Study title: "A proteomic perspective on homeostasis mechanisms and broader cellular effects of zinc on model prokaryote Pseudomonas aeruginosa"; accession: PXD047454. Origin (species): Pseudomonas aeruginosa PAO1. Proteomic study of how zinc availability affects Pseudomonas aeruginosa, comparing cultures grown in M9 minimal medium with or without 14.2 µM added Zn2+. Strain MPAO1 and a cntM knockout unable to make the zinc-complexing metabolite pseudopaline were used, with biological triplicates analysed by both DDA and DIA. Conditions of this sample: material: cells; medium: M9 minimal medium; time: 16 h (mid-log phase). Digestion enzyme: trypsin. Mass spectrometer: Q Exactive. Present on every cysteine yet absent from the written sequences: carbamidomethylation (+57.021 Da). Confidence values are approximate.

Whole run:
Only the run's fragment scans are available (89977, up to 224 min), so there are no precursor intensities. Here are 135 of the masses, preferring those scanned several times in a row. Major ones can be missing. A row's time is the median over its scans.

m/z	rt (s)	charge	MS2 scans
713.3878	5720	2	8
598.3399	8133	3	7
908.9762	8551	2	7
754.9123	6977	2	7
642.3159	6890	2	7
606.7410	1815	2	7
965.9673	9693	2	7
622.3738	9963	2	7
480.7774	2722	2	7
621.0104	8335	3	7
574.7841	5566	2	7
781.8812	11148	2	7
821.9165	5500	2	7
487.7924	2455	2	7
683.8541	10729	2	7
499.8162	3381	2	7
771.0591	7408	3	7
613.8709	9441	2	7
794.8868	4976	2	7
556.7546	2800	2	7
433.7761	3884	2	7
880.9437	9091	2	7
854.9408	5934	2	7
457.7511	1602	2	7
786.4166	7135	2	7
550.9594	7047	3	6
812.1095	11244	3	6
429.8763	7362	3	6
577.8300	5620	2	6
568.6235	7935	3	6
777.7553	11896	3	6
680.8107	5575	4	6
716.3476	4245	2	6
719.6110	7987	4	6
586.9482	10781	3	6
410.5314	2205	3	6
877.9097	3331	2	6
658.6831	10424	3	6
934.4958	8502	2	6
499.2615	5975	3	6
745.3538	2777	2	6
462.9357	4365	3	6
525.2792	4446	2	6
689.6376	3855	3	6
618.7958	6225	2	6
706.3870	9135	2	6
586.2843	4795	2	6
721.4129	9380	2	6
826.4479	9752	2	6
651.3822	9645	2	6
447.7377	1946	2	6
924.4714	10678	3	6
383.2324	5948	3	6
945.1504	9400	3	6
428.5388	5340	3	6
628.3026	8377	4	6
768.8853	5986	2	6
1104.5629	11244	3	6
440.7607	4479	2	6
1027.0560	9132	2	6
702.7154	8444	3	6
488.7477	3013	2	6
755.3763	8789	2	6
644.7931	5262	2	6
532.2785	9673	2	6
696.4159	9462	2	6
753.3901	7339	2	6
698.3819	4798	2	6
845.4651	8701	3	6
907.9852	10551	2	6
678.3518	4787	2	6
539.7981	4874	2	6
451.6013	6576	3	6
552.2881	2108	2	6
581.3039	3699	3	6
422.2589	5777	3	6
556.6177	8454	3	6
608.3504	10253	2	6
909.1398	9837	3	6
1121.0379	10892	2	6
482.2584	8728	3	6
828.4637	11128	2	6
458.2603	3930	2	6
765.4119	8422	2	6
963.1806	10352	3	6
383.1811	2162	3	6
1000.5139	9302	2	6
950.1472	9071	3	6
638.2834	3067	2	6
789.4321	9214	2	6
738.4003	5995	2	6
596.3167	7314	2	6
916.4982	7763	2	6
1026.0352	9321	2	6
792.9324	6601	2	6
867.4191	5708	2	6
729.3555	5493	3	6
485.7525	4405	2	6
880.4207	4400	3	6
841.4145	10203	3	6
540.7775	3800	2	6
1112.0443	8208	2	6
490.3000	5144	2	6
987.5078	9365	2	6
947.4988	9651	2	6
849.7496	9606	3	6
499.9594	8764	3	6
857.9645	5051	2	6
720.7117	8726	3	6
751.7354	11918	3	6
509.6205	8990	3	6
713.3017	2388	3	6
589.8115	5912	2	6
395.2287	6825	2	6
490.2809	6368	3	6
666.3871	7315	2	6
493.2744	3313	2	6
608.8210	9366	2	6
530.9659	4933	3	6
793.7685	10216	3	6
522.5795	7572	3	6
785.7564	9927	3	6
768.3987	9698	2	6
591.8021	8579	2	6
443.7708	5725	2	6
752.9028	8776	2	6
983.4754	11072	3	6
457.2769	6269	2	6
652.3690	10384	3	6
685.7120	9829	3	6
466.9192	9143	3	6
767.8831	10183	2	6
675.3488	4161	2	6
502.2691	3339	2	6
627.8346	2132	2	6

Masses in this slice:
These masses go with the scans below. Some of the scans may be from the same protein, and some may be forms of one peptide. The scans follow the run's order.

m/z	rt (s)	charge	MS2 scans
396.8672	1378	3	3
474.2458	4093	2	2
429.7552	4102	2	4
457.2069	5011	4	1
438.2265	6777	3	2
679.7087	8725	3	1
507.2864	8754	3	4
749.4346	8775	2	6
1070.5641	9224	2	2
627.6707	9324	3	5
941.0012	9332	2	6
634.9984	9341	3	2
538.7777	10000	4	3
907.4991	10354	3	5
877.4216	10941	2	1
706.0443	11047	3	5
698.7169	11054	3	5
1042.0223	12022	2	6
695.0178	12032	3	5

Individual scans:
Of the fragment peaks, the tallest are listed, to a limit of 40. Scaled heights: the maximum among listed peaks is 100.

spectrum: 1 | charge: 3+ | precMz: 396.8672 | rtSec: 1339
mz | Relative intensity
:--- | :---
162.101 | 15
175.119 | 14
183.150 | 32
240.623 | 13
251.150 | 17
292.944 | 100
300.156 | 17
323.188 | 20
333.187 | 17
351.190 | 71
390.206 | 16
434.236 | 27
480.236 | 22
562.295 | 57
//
Candidates:
1. RGHEFGATTGR, confident
Identified fragments:
ion	m/z
y1	175.119
b4++	240.623
y3	333.187
b3	351.190
y4	434.236
b4	480.236
y6	562.295

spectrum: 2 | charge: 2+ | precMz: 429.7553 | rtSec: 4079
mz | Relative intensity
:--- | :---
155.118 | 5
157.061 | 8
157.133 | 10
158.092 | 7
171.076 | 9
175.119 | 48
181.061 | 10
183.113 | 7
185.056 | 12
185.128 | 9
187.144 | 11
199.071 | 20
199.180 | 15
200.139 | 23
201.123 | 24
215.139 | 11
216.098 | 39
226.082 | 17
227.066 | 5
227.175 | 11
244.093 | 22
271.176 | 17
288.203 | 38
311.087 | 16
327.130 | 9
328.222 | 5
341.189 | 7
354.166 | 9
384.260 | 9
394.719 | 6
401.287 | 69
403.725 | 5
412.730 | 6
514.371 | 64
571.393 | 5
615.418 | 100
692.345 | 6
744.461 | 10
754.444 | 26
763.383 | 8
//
Candidates:
1. NETIILR, confident
Identified fragments:
ion	m/z
y1-NH3	158.092
y1	175.119
internal TI-CO	187.144
internal II-CO	199.180
internal TI	215.139
a2	216.098
b2-H2O	226.082
b2-NH3	227.066
internal II	227.175
b2	244.093
y2-NH3	271.176
y2	288.203
b3-H2O	327.130
internal TII	328.222
y3-NH3	384.260
y3	401.287
y4	514.371
y5	615.418
y6	744.461

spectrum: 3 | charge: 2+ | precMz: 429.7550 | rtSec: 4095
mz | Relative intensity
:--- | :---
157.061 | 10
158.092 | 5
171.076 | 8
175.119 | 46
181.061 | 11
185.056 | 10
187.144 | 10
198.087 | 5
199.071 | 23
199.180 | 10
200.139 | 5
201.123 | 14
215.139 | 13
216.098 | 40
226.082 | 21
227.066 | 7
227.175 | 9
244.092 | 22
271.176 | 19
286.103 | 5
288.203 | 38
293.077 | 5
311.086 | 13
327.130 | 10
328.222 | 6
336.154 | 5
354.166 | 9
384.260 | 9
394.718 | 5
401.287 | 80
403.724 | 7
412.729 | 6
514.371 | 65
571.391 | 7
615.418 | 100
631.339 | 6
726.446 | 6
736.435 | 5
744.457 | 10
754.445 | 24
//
Same precursor as scan 2 and at about the same time. Shared peaks include scan 2's b2, y1, y2, y3, y4, y5 and y6.
Candidates:
1. NETIILR, confident
Identified fragments:
ion	m/z
y1-NH3	158.092
y1	175.119
internal TI-CO	187.144
internal II-CO	199.180
internal TI	215.139
a2	216.098
b2-H2O	226.082
b2-NH3	227.066
internal II	227.175
b2	244.092
y2-NH3	271.176
y2	288.203
b3-H2O	327.130
internal TII	328.222
y3-NH3	384.260
y3	401.287
y4	514.371
y5	615.418
y6-H2O	726.446
y6	744.457

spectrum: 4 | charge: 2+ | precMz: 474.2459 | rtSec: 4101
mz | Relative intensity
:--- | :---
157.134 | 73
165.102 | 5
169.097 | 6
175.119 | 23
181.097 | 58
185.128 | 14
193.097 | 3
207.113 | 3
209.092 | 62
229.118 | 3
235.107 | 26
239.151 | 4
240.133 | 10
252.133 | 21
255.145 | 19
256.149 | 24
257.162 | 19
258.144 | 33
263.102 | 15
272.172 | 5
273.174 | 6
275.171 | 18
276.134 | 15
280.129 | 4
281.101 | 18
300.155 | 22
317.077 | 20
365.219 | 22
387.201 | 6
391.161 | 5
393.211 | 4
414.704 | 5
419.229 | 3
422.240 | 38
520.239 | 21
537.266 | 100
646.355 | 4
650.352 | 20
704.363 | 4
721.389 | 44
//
Candidates:
1. EPAIDFQK, confident
Identified fragments:
ion	m/z
internal AI-CO	157.134
internal PA	169.097
internal AI	185.128
b2-H2O	209.092
internal ID	229.118
internal DF-CO	235.107
y2-H2O	257.162
y2-NH3	258.144
internal DF	263.102
y2	275.171
internal FQ	276.134
b3-H2O	280.129
internal AID	300.155
internal DFQ	391.161
b4-H2O	393.211
y3	422.240
y4-NH3	520.239
y4	537.266
y5	650.352
y6-NH3	704.363
y6	721.389

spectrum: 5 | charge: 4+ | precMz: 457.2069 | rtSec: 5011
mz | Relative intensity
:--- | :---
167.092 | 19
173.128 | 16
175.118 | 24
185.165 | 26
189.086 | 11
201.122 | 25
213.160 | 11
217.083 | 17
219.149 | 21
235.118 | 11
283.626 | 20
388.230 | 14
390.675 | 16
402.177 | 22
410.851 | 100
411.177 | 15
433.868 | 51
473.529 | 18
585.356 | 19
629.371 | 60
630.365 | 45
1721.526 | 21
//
Candidates: no confident match

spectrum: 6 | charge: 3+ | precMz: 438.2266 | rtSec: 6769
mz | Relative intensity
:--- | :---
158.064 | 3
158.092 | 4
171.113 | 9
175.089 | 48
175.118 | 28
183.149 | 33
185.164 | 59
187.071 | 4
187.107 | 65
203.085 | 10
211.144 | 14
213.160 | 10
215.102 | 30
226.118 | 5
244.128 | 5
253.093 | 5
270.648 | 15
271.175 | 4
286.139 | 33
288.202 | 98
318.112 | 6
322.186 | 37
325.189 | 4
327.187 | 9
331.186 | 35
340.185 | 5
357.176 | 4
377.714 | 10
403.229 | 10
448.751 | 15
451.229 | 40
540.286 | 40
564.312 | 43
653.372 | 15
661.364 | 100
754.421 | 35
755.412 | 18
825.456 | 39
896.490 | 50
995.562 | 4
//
Candidates:
1. MADVAATLHDLR, confident
Identified fragments:
ion	m/z
y1-NH3	158.092
internal VA	171.113
a2	175.089
y1	175.118
internal AD	187.071
internal DV-CO	187.107
b2	203.085
internal DV	215.102
internal AAT-H2O	226.118
internal AAT	244.128
internal HD	253.093
y4++	270.648
y2-NH3	271.175
internal ADV	286.139
y2	288.202
b3	318.112
y5++	327.187
internal ADVA	357.176
y6++	377.714
y3	403.229
y8++	448.751
y4	540.286
y5	653.372
y6	754.421
y7	825.456
y8	896.490
y9	995.562

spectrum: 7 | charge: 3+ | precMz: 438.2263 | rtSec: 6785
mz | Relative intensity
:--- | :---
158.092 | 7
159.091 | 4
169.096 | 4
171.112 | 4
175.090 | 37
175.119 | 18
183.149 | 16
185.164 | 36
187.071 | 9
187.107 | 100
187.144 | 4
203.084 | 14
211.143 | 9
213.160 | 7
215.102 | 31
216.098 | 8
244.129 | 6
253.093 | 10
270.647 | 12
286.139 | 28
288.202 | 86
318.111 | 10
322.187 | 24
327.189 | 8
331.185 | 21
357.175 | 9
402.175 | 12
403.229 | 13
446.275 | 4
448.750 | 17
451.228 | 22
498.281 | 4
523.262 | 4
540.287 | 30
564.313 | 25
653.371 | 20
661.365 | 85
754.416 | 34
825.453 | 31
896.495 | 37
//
Same precursor as scan 6 and at about the same time. Shared peaks include scan 6's y4, y4++, y5, y5++, y6, y7, y8 and y8++.
Candidates:
1. MADVAATLHDLR, confident
Identified fragments:
ion	m/z
y1-NH3	158.092
internal VA	171.112
a2	175.090
y1	175.119
internal AD	187.071
internal DV-CO	187.107
b2	203.084
internal DV	215.102
internal AAT	244.129
internal HD	253.093
y4++	270.647
internal ADV	286.139
y2	288.202
b3	318.111
y5++	327.189
internal ADVA	357.175
y3	403.229
y8++	448.750
y9++	498.281
y4-NH3	523.262
y4	540.287
y5	653.371
y6	754.416
y7	825.453
y8	896.495

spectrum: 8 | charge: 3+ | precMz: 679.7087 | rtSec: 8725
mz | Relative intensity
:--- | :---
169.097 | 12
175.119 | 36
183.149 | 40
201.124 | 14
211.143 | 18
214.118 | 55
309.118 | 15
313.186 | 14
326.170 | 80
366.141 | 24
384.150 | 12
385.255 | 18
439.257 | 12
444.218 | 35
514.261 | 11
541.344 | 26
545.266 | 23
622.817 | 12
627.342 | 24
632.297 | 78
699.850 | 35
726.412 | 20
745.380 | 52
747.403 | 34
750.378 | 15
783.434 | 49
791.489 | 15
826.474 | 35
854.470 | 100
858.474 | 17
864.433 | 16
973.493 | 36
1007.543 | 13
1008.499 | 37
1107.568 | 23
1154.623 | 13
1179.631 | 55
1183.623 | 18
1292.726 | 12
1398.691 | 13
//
Candidates:
1. RVEELVGAPIDIISTGPDR, probable
Identified fragments:
ion	m/z
internal AP	169.097
y1	175.119
internal PI-CO	183.149
internal IS	201.124
internal PI	211.143
internal PID	326.170
internal PIDI	439.257
y4	444.218
b4	514.261
y5	545.266
b5	627.342
y6	632.297
b6	726.412
y7	745.380
b7	783.434
a8	826.474
b8	854.470
y9	973.493
b11	1179.631
y11	1183.623
b12	1292.726
Probably mixed in: VNVIDTPGHVDFTIEVER, 3+, precursor 680.68. Ions: b2 214.118, b3 313.186, y8 1008.499, y9 1107.568, y12 1398.691

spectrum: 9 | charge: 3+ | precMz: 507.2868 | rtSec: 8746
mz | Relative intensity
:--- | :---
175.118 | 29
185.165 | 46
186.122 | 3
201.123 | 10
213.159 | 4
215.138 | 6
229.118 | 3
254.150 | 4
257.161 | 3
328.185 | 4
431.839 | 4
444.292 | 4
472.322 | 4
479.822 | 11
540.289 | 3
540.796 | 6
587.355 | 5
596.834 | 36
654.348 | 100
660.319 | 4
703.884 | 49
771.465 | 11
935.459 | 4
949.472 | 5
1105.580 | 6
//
Candidates:
1. IVDLLTEQAAAVVR and a sodium ion in place of a proton (+21.982 Da), position not fixed by the fragments, possible
Identified fragments:
ion	m/z
y1	175.118
a2	185.165
internal DL-CO	201.123
b2	213.159
internal LT	215.138
internal DL	229.118
y2-NH3	257.161
b3	328.185
y4	444.292
y10++	540.289
y11++	596.834
y12++	654.348
y13++	703.884
y9-NH3	949.472

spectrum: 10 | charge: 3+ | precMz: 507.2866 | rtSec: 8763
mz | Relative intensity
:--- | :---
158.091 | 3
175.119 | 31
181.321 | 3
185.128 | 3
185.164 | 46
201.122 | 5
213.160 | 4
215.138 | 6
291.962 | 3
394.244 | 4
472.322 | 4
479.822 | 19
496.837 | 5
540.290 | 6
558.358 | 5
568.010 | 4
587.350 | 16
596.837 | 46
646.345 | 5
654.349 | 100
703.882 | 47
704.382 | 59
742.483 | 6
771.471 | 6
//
Candidates: unknown

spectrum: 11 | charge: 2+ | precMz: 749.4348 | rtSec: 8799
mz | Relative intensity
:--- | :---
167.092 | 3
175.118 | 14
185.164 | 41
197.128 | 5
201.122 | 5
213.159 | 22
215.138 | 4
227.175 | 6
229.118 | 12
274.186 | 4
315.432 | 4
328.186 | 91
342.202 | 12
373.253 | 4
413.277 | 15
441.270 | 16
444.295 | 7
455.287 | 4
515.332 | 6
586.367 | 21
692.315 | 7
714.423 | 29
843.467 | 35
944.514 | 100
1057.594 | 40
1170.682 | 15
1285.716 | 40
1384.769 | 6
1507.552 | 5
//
Candidates:
1. IVDLLTEQAAAVVR, confident
Identified fragments:
ion	m/z
y1	175.118
a2	185.164
internal LT-H2O	197.128
internal DL-CO	201.122
b2	213.159
internal LT	215.138
internal LL	227.175
internal DL	229.118
y2	274.186
b3	328.186
internal DLL	342.202
y3	373.253
a4	413.277
b4	441.270
y4	444.295
y5	515.332
y6	586.367
y7	714.423
y8	843.467
y9	944.514
y10	1057.594
y11	1170.682
y12	1285.716
y13	1384.769

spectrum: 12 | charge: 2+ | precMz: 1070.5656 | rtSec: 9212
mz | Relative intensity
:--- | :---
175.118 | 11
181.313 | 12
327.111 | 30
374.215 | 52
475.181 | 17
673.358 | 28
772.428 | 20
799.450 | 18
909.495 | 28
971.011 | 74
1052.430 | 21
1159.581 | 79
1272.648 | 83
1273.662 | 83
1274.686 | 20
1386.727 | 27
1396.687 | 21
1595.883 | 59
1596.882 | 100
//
Candidates:
1. ISPSCPLILSYHVALDQAR, probable
Identified fragments:
ion	m/z
y1	175.118
y3	374.215
y6	673.358
y7	772.428
y8	909.495
y10	1159.581
y11	1272.648
y11 M+1	1273.662
y14	1595.883
y14 M+1	1596.882

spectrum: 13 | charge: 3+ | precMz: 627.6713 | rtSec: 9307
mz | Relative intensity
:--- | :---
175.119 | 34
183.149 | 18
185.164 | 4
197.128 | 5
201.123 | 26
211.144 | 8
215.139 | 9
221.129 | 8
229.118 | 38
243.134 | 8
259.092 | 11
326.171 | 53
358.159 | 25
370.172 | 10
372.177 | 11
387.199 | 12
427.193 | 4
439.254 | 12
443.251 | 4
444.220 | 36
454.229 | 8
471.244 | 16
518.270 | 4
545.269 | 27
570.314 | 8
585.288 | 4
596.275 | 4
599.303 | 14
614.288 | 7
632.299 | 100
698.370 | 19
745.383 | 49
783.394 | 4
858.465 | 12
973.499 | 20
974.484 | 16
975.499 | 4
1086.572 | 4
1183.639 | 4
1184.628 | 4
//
Compared with scan 8, the neutral mass is about 156.11 Da lighter. Recurring here: scan 8's y1, y4, y5, y6, y7, y9 and y11. Moved by the same mass: that scan's b6 to 570.314 (b5 here), b8 to 698.370 (b7 here).
Candidates:
1. VEELVGAPIDIISTGPDR, confident
Identified fragments:
ion	m/z
y1	175.119
internal PI-CO	183.149
a2	201.123
internal PI	211.144
internal EL-CO	215.139
b2	229.118
internal EL	243.134
internal EE	259.092
internal PID	326.171
b3	358.159
y3-NH3	370.172
internal EEL	372.177
y3	387.199
y4-NH3	427.193
internal PIDI	439.254
a4	443.251
y4	444.220
b4	471.244
y5	545.269
b5	570.314
y6-H2O	614.288
y6	632.299
b7	698.370
y7	745.383
y8	858.465
y9	973.499
y10	1086.572
y11	1183.639

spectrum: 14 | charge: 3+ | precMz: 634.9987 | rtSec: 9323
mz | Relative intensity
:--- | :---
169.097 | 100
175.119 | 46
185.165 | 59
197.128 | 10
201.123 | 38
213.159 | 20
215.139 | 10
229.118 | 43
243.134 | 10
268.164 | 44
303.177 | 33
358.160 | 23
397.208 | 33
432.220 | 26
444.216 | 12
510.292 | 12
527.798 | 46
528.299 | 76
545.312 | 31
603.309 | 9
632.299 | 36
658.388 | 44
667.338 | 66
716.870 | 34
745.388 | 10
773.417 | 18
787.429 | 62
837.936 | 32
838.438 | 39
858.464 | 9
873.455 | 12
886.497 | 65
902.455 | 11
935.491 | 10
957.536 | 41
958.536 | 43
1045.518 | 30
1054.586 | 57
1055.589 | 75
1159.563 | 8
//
Against scan 13, this peptide measures about 21.98 Da heavier. Recurring here: that scan's b2, b3, y1, y4, y6, y7 and y8.
Candidates:
1. VEELVGAPIDIISTGPDR + a sodium ion in place of a proton (+21.982 Da) (site open), probable
Identified fragments:
ion	m/z
y1	175.119
a2	201.123
b2	229.118
b3	358.160
y4	444.216
y11++	603.309
y6	632.299
y13++	667.338
y14++	716.870
y7	745.388
y15++	773.417
y16++	837.936
y16++ M+1	838.438
y8	858.464
y17++	902.455
b10	1045.518

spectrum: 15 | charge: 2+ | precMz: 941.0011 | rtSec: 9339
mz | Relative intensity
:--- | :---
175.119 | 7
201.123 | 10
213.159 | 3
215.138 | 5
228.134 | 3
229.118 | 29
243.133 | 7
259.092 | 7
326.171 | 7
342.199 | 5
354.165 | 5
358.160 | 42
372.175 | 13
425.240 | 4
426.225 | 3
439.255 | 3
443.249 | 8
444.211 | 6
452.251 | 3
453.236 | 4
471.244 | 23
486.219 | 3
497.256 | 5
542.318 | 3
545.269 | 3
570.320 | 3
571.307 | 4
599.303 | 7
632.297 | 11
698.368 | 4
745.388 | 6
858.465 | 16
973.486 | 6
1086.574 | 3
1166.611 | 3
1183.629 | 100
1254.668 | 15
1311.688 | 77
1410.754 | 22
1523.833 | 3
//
Same neutral mass as scan 13, at another charge. Recurring here: scan 13's y1, y5, y6, y7, y8, y9, y10 and y11.
Candidates:
1. VEELVGAPIDIISTGPDR, confident
Identified fragments:
ion	m/z
y1	175.119
a2	201.123
internal LV	213.159
internal EL-CO	215.138
internal VGA	228.134
b2	229.118
internal EL	243.133
internal EE	259.092
internal PID	326.171
internal ELV	342.199
internal EEL-H2O	354.165
b3	358.160
internal EEL	372.175
internal PIDI	439.255
a4	443.249
b4-H2O	453.236
b4	471.244
y5	545.269
y6	632.297
b7	698.368
y7	745.388
y8	858.465
y9	973.486
y10	1086.574
y11-NH3	1166.611
y11	1183.629
y12	1254.668
y13	1311.688
y14	1410.754
y15	1523.833

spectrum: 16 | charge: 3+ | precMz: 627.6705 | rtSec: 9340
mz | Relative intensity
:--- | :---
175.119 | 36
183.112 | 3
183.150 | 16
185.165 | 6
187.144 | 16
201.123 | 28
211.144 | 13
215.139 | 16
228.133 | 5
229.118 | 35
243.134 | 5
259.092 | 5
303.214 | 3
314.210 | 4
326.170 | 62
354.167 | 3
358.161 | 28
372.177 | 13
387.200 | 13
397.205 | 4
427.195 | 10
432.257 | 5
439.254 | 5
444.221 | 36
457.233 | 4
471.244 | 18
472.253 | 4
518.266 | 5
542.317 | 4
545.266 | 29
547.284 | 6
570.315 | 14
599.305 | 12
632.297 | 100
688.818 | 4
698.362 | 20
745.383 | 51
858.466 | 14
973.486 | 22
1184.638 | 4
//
The same neutral mass as scan 15, in a different charge state and at about the same time. The peaks in common include that scan's b4, b7, y1, y5, y6, y7, y8 and y9.
Candidates:
1. VEELVGAPIDIISTGPDR, confident
Identified fragments:
ion	m/z
y1	175.119
internal PI-CO	183.150
a2	201.123
internal PI	211.144
internal EL-CO	215.139
internal VGA	228.133
b2	229.118
internal EL	243.134
internal EE	259.092
internal PID	326.170
internal EEL-H2O	354.167
b3	358.161
internal EEL	372.177
y3	387.200
internal APID	397.205
y4-NH3	427.195
internal PIDI	439.254
y4	444.221
b4	471.244
a5	542.317
y5	545.266
b5	570.315
y6	632.297
b7	698.362
y7	745.383
y8	858.466
y9	973.486

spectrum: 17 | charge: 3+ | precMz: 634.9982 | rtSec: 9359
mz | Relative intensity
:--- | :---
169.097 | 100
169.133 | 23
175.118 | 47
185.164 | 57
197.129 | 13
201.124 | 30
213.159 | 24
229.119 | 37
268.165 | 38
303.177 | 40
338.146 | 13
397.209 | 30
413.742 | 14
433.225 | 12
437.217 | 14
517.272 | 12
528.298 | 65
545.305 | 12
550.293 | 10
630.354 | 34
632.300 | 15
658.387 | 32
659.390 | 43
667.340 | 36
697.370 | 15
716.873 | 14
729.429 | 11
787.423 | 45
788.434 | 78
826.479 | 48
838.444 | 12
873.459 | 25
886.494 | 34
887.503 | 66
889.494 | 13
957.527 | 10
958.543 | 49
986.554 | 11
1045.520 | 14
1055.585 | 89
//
Candidates:
1. VEELVGAPIDIISTGPDR and a sodium ion in place of a proton (+21.982 Da), position not fixed by the fragments, possible
Identified fragments:
ion	m/z
y1	175.118
a2	201.124
b2	229.119
y6	632.300
y13++	667.340
y14++	716.873
b10	1045.520

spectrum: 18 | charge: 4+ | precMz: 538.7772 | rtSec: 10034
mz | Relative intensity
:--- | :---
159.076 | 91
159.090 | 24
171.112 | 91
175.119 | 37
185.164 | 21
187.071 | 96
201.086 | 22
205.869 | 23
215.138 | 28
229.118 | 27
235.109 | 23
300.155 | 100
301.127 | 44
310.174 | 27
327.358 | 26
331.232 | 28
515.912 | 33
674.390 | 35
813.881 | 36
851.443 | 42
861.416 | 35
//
Candidates:
1. LGELLDYHNFVLQHYYK, probable
Identified fragments:
ion	m/z
b2	171.112
b3	300.155
y2	310.174
y12++	813.881
y6	851.443
y13-H2O++	861.416

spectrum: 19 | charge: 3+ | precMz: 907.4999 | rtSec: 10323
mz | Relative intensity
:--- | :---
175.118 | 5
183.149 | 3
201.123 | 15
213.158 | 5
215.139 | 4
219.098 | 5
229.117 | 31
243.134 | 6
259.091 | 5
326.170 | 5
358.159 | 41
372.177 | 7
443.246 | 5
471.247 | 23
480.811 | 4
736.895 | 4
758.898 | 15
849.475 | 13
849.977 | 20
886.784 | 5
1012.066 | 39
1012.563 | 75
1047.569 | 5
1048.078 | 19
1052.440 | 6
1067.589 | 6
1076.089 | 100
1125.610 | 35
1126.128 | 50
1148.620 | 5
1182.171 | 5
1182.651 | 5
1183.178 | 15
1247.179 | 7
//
Against scan 13, this peptide measures about 839.49 Da heavier. Shared peaks include that scan's b2, b3, b4 and y1.
Candidates:
1. VEELVGAPIDIISTGPDRNETIILR, probable
Identified fragments:
ion	m/z
y1	175.118
a2	201.123
internal LV	213.158
internal TI	215.139
b2	229.117
internal EL	243.134
internal EE	259.091
internal PID	326.170
b3	358.159
internal EEL	372.177
a4	443.246
b4	471.247
y15++	849.475
y15++ M+1	849.977
y18++	1012.066
y18++ M+1	1012.563
y19++	1047.569
y20-NH3++	1067.589
y20++	1076.089
y21++	1125.610
y22++	1182.171

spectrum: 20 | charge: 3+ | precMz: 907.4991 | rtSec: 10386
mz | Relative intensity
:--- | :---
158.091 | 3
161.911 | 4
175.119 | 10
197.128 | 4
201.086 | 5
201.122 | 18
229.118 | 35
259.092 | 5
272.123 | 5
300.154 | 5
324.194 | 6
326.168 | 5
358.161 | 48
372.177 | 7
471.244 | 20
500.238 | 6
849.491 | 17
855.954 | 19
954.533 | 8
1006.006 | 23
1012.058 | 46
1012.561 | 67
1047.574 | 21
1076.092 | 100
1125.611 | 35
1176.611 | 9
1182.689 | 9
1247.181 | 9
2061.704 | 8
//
Same precursor as scan 19. Shared peaks include that scan's b3, b4, y1, y15++, y18++, y19++, y20++ and y21++.
Candidates:
1. VEELVGAPIDIISTGPDRNETIILR, probable
Identified fragments:
ion	m/z
y1-NH3	158.091
y1	175.119
a2	201.122
b2	229.118
internal EE	259.092
internal PID	326.168
b3	358.161
internal EEL	372.177
b4	471.244
y15++	849.491
y17-H2O++	954.533
y18++	1012.058
y18++ M+1	1012.561
y19++	1047.574
y20++	1076.092
y21++	1125.611

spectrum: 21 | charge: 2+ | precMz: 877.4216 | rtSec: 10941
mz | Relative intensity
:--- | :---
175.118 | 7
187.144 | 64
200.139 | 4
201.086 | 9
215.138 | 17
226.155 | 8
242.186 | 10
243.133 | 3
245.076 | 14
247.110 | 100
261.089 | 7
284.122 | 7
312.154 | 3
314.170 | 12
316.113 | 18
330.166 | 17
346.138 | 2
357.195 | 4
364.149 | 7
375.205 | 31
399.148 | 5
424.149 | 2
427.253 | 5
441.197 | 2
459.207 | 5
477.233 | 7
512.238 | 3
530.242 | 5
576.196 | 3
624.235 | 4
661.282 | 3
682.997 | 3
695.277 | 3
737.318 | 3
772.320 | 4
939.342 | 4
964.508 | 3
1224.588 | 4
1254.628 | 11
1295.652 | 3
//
Candidates:
1. TLDEAMEYAELLKPM, confident
Identified fragments:
ion	m/z
a2	187.144
internal EA	201.086
b2	215.138
internal KP	226.155
internal LK	242.186
internal EL	243.133
internal DE	245.076
y2	247.110
internal ME	261.089
b3-H2O	312.154
internal AEL	314.170
internal DEA	316.113
b3	330.166
internal EYA-H2O	346.138
y3-H2O	357.195
internal EYA	364.149
y3	375.205
internal MEY	424.149
internal AELL	427.253
b4-H2O	441.197
b4	459.207
internal YAEL	477.233
b5-H2O	512.238
b5	530.242
b6	661.282
b7-H2O	772.320
y8	964.508
y10	1224.588
y11	1295.652

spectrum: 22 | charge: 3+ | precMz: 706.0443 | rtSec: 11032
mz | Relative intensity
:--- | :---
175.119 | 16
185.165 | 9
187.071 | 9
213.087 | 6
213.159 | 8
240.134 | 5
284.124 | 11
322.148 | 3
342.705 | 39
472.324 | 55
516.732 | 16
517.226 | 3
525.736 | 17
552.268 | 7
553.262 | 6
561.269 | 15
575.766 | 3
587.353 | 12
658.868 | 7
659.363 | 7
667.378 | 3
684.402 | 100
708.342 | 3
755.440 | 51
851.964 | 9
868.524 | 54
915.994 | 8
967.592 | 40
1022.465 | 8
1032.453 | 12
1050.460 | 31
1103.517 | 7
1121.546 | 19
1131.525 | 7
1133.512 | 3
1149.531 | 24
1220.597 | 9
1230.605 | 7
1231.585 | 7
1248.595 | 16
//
Candidates: unidentified

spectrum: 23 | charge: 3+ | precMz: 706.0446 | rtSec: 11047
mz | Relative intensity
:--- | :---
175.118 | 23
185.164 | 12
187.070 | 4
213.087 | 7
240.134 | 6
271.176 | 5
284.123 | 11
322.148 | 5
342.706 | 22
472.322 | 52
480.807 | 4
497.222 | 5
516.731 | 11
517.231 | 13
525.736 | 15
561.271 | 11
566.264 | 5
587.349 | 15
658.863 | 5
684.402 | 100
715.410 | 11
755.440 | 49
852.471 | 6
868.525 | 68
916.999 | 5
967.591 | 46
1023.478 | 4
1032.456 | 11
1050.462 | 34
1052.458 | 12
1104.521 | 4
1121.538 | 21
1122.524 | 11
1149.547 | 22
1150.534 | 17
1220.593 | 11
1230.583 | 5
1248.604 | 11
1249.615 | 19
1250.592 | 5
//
Candidates: no reliable match

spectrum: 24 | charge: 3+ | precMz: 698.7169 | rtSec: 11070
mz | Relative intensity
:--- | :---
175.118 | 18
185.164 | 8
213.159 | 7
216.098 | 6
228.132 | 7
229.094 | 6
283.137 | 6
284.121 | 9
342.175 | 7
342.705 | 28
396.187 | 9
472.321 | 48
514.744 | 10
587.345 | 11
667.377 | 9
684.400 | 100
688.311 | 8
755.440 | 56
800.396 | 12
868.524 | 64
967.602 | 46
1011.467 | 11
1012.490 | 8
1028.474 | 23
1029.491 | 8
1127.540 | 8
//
Candidates:
1. EGVQCLIGNGVVLAPDALLR, probable
Identified fragments:
ion	m/z
y1	175.118
internal VL-CO	185.164
internal VL	213.159
internal VQ	228.132
internal GNG	229.094
internal APD	284.121
internal IGNG	342.175
y6++	342.705
b4-H2O	396.187
y4	472.321
y5	587.345
y6-NH3	667.377
y6	684.400
y7	755.440
b7	800.396
y8	868.524
y9	967.602
b10-NH3	1011.467
b10	1028.474
b11	1127.540

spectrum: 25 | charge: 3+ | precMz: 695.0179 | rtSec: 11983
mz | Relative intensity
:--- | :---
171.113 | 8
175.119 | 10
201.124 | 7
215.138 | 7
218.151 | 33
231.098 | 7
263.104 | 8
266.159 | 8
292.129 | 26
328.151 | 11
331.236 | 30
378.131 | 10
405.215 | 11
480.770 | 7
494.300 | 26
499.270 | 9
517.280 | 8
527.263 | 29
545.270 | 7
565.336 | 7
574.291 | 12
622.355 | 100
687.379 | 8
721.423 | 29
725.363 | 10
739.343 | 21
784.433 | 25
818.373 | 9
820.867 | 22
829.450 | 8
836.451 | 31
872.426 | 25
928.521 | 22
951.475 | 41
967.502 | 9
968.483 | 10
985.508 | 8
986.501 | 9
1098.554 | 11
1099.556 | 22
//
Candidates:
1. VGSGPFPTELFDDVGAYLAK, confident
Identified fragments:
ion	m/z
y2-NH3	201.124
y2	218.151
internal TE	231.098
internal FD	263.104
internal GAY	292.129
internal PTE	328.151
y3	331.236
internal FDD	378.131
internal GAYL	405.215
y4	494.300
a6	517.280
b6-H2O	527.263
b6	545.270
y5	565.336
y6	622.355
y7	721.423
b8-H2O	725.363
y8	836.451
b9	872.426
y9	951.475
b10-H2O	967.502
b10	985.508
y10	1098.554

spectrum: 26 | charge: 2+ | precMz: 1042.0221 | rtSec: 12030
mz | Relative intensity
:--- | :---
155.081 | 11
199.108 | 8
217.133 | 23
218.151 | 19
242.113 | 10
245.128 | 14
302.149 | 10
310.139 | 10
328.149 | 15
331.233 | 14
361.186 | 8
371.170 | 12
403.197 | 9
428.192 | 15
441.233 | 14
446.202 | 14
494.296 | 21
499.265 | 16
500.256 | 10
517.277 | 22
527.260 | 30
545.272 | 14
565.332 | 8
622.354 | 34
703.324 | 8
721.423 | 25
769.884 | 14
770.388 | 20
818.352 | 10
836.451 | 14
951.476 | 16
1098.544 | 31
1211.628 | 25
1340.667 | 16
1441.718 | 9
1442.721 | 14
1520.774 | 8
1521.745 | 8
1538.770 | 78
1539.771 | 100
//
The same neutral mass as scan 25, at another charge. Shared peaks include that scan's y3, y4, y5, y6, y7, y8, y9 and y10.
Candidates:
1. VGSGPFPTELFDDVGAYLAK, confident
Identified fragments:
ion	m/z
internal GP	155.081
internal PT	199.108
internal PF-CO	217.133
y2	218.151
internal SGP	242.113
internal PF	245.128
internal GPF	302.149
internal PTE-H2O	310.139
internal PTE	328.149
y3	331.233
internal PTEL	441.233
y4	494.296
a6	517.277
b6-H2O	527.260
b6	545.272
y5	565.332
y6	622.354
internal PTELFD	703.324
y7	721.423
y14++	769.884
y14++ M+1	770.388
y8	836.451
y9	951.476
y10	1098.544
y11	1211.628
y12	1340.667
y13	1441.718
y13 M+1	1442.721
y14-H2O	1520.774
y14-NH3	1521.745
y14	1538.770
y14 M+1	1539.771

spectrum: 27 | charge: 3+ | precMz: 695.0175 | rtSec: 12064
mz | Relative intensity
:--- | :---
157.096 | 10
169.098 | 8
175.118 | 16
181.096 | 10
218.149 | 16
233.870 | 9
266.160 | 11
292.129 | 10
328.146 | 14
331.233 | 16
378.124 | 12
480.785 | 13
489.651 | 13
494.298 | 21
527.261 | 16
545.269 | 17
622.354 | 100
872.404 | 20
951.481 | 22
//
Same neutral mass as scan 26, in a different charge state. Shared peaks include scan 26's b6, y2, y3, y4, y6 and y9.
Candidates:
1. VGSGPFPTELFDDVGAYLAK, probable
Identified fragments:
ion	m/z
b2	157.096
y2	218.149
internal GAY	292.129
y3	331.233
y4	494.298
b6-H2O	527.261
b6	545.269
y6	622.354
b9	872.404
y9	951.481

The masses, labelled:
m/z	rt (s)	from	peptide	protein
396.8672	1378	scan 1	RGHEFGATTGR	purA
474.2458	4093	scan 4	EPAIDFQK	purA
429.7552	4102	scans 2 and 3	NETIILR	purA
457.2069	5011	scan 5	no label	-
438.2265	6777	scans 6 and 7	MADVAATLHDLR	purA
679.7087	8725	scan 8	RVEELVGAPIDIISTGPDR	purA
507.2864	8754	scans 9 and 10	IVDLLTEQAAAVVR with a sodium ion in place of a proton (+21.982 Da); the site is not settled (only a guess)	purA, if the peptide is right
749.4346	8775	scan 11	IVDLLTEQAAAVVR	purA
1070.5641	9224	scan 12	ISPSCPLILSYHVALDQAR	purA
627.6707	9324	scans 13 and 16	VEELVGAPIDIISTGPDR	purA
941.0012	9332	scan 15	VEELVGAPIDIISTGPDR	purA
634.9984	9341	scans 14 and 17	VEELVGAPIDIISTGPDR, carrying a sodium ion in place of a proton (+21.982 Da) at an undetermined site	purA
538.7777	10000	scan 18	LGELLDYHNFVLQHYYK	purA
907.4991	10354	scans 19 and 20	VEELVGAPIDIISTGPDRNETIILR	purA
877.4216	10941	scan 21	TLDEAMEYAELLKPM	purA
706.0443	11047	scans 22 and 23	no label	-
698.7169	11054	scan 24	EGVQCLIGNGVVLAPDALLR	purA
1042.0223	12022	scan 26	VGSGPFPTELFDDVGAYLAK	purA
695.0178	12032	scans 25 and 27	VGSGPFPTELFDDVGAYLAK	purA

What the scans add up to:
- Scans 1, 2, 3, 4, 6, 7, 8, 11, 12, 13, 14, 15, 16, 18, 19, 20, 21, 24, 25, 26 and 27: 13 peptides of Adenylosuccinate synthetase (purA, Q9HUM6). These scans cover residues 20-33, 63-82, 100-118, 162-213, 274-304 and 401-426 of its 430 residues. Scans 9 and 17 may belong here too.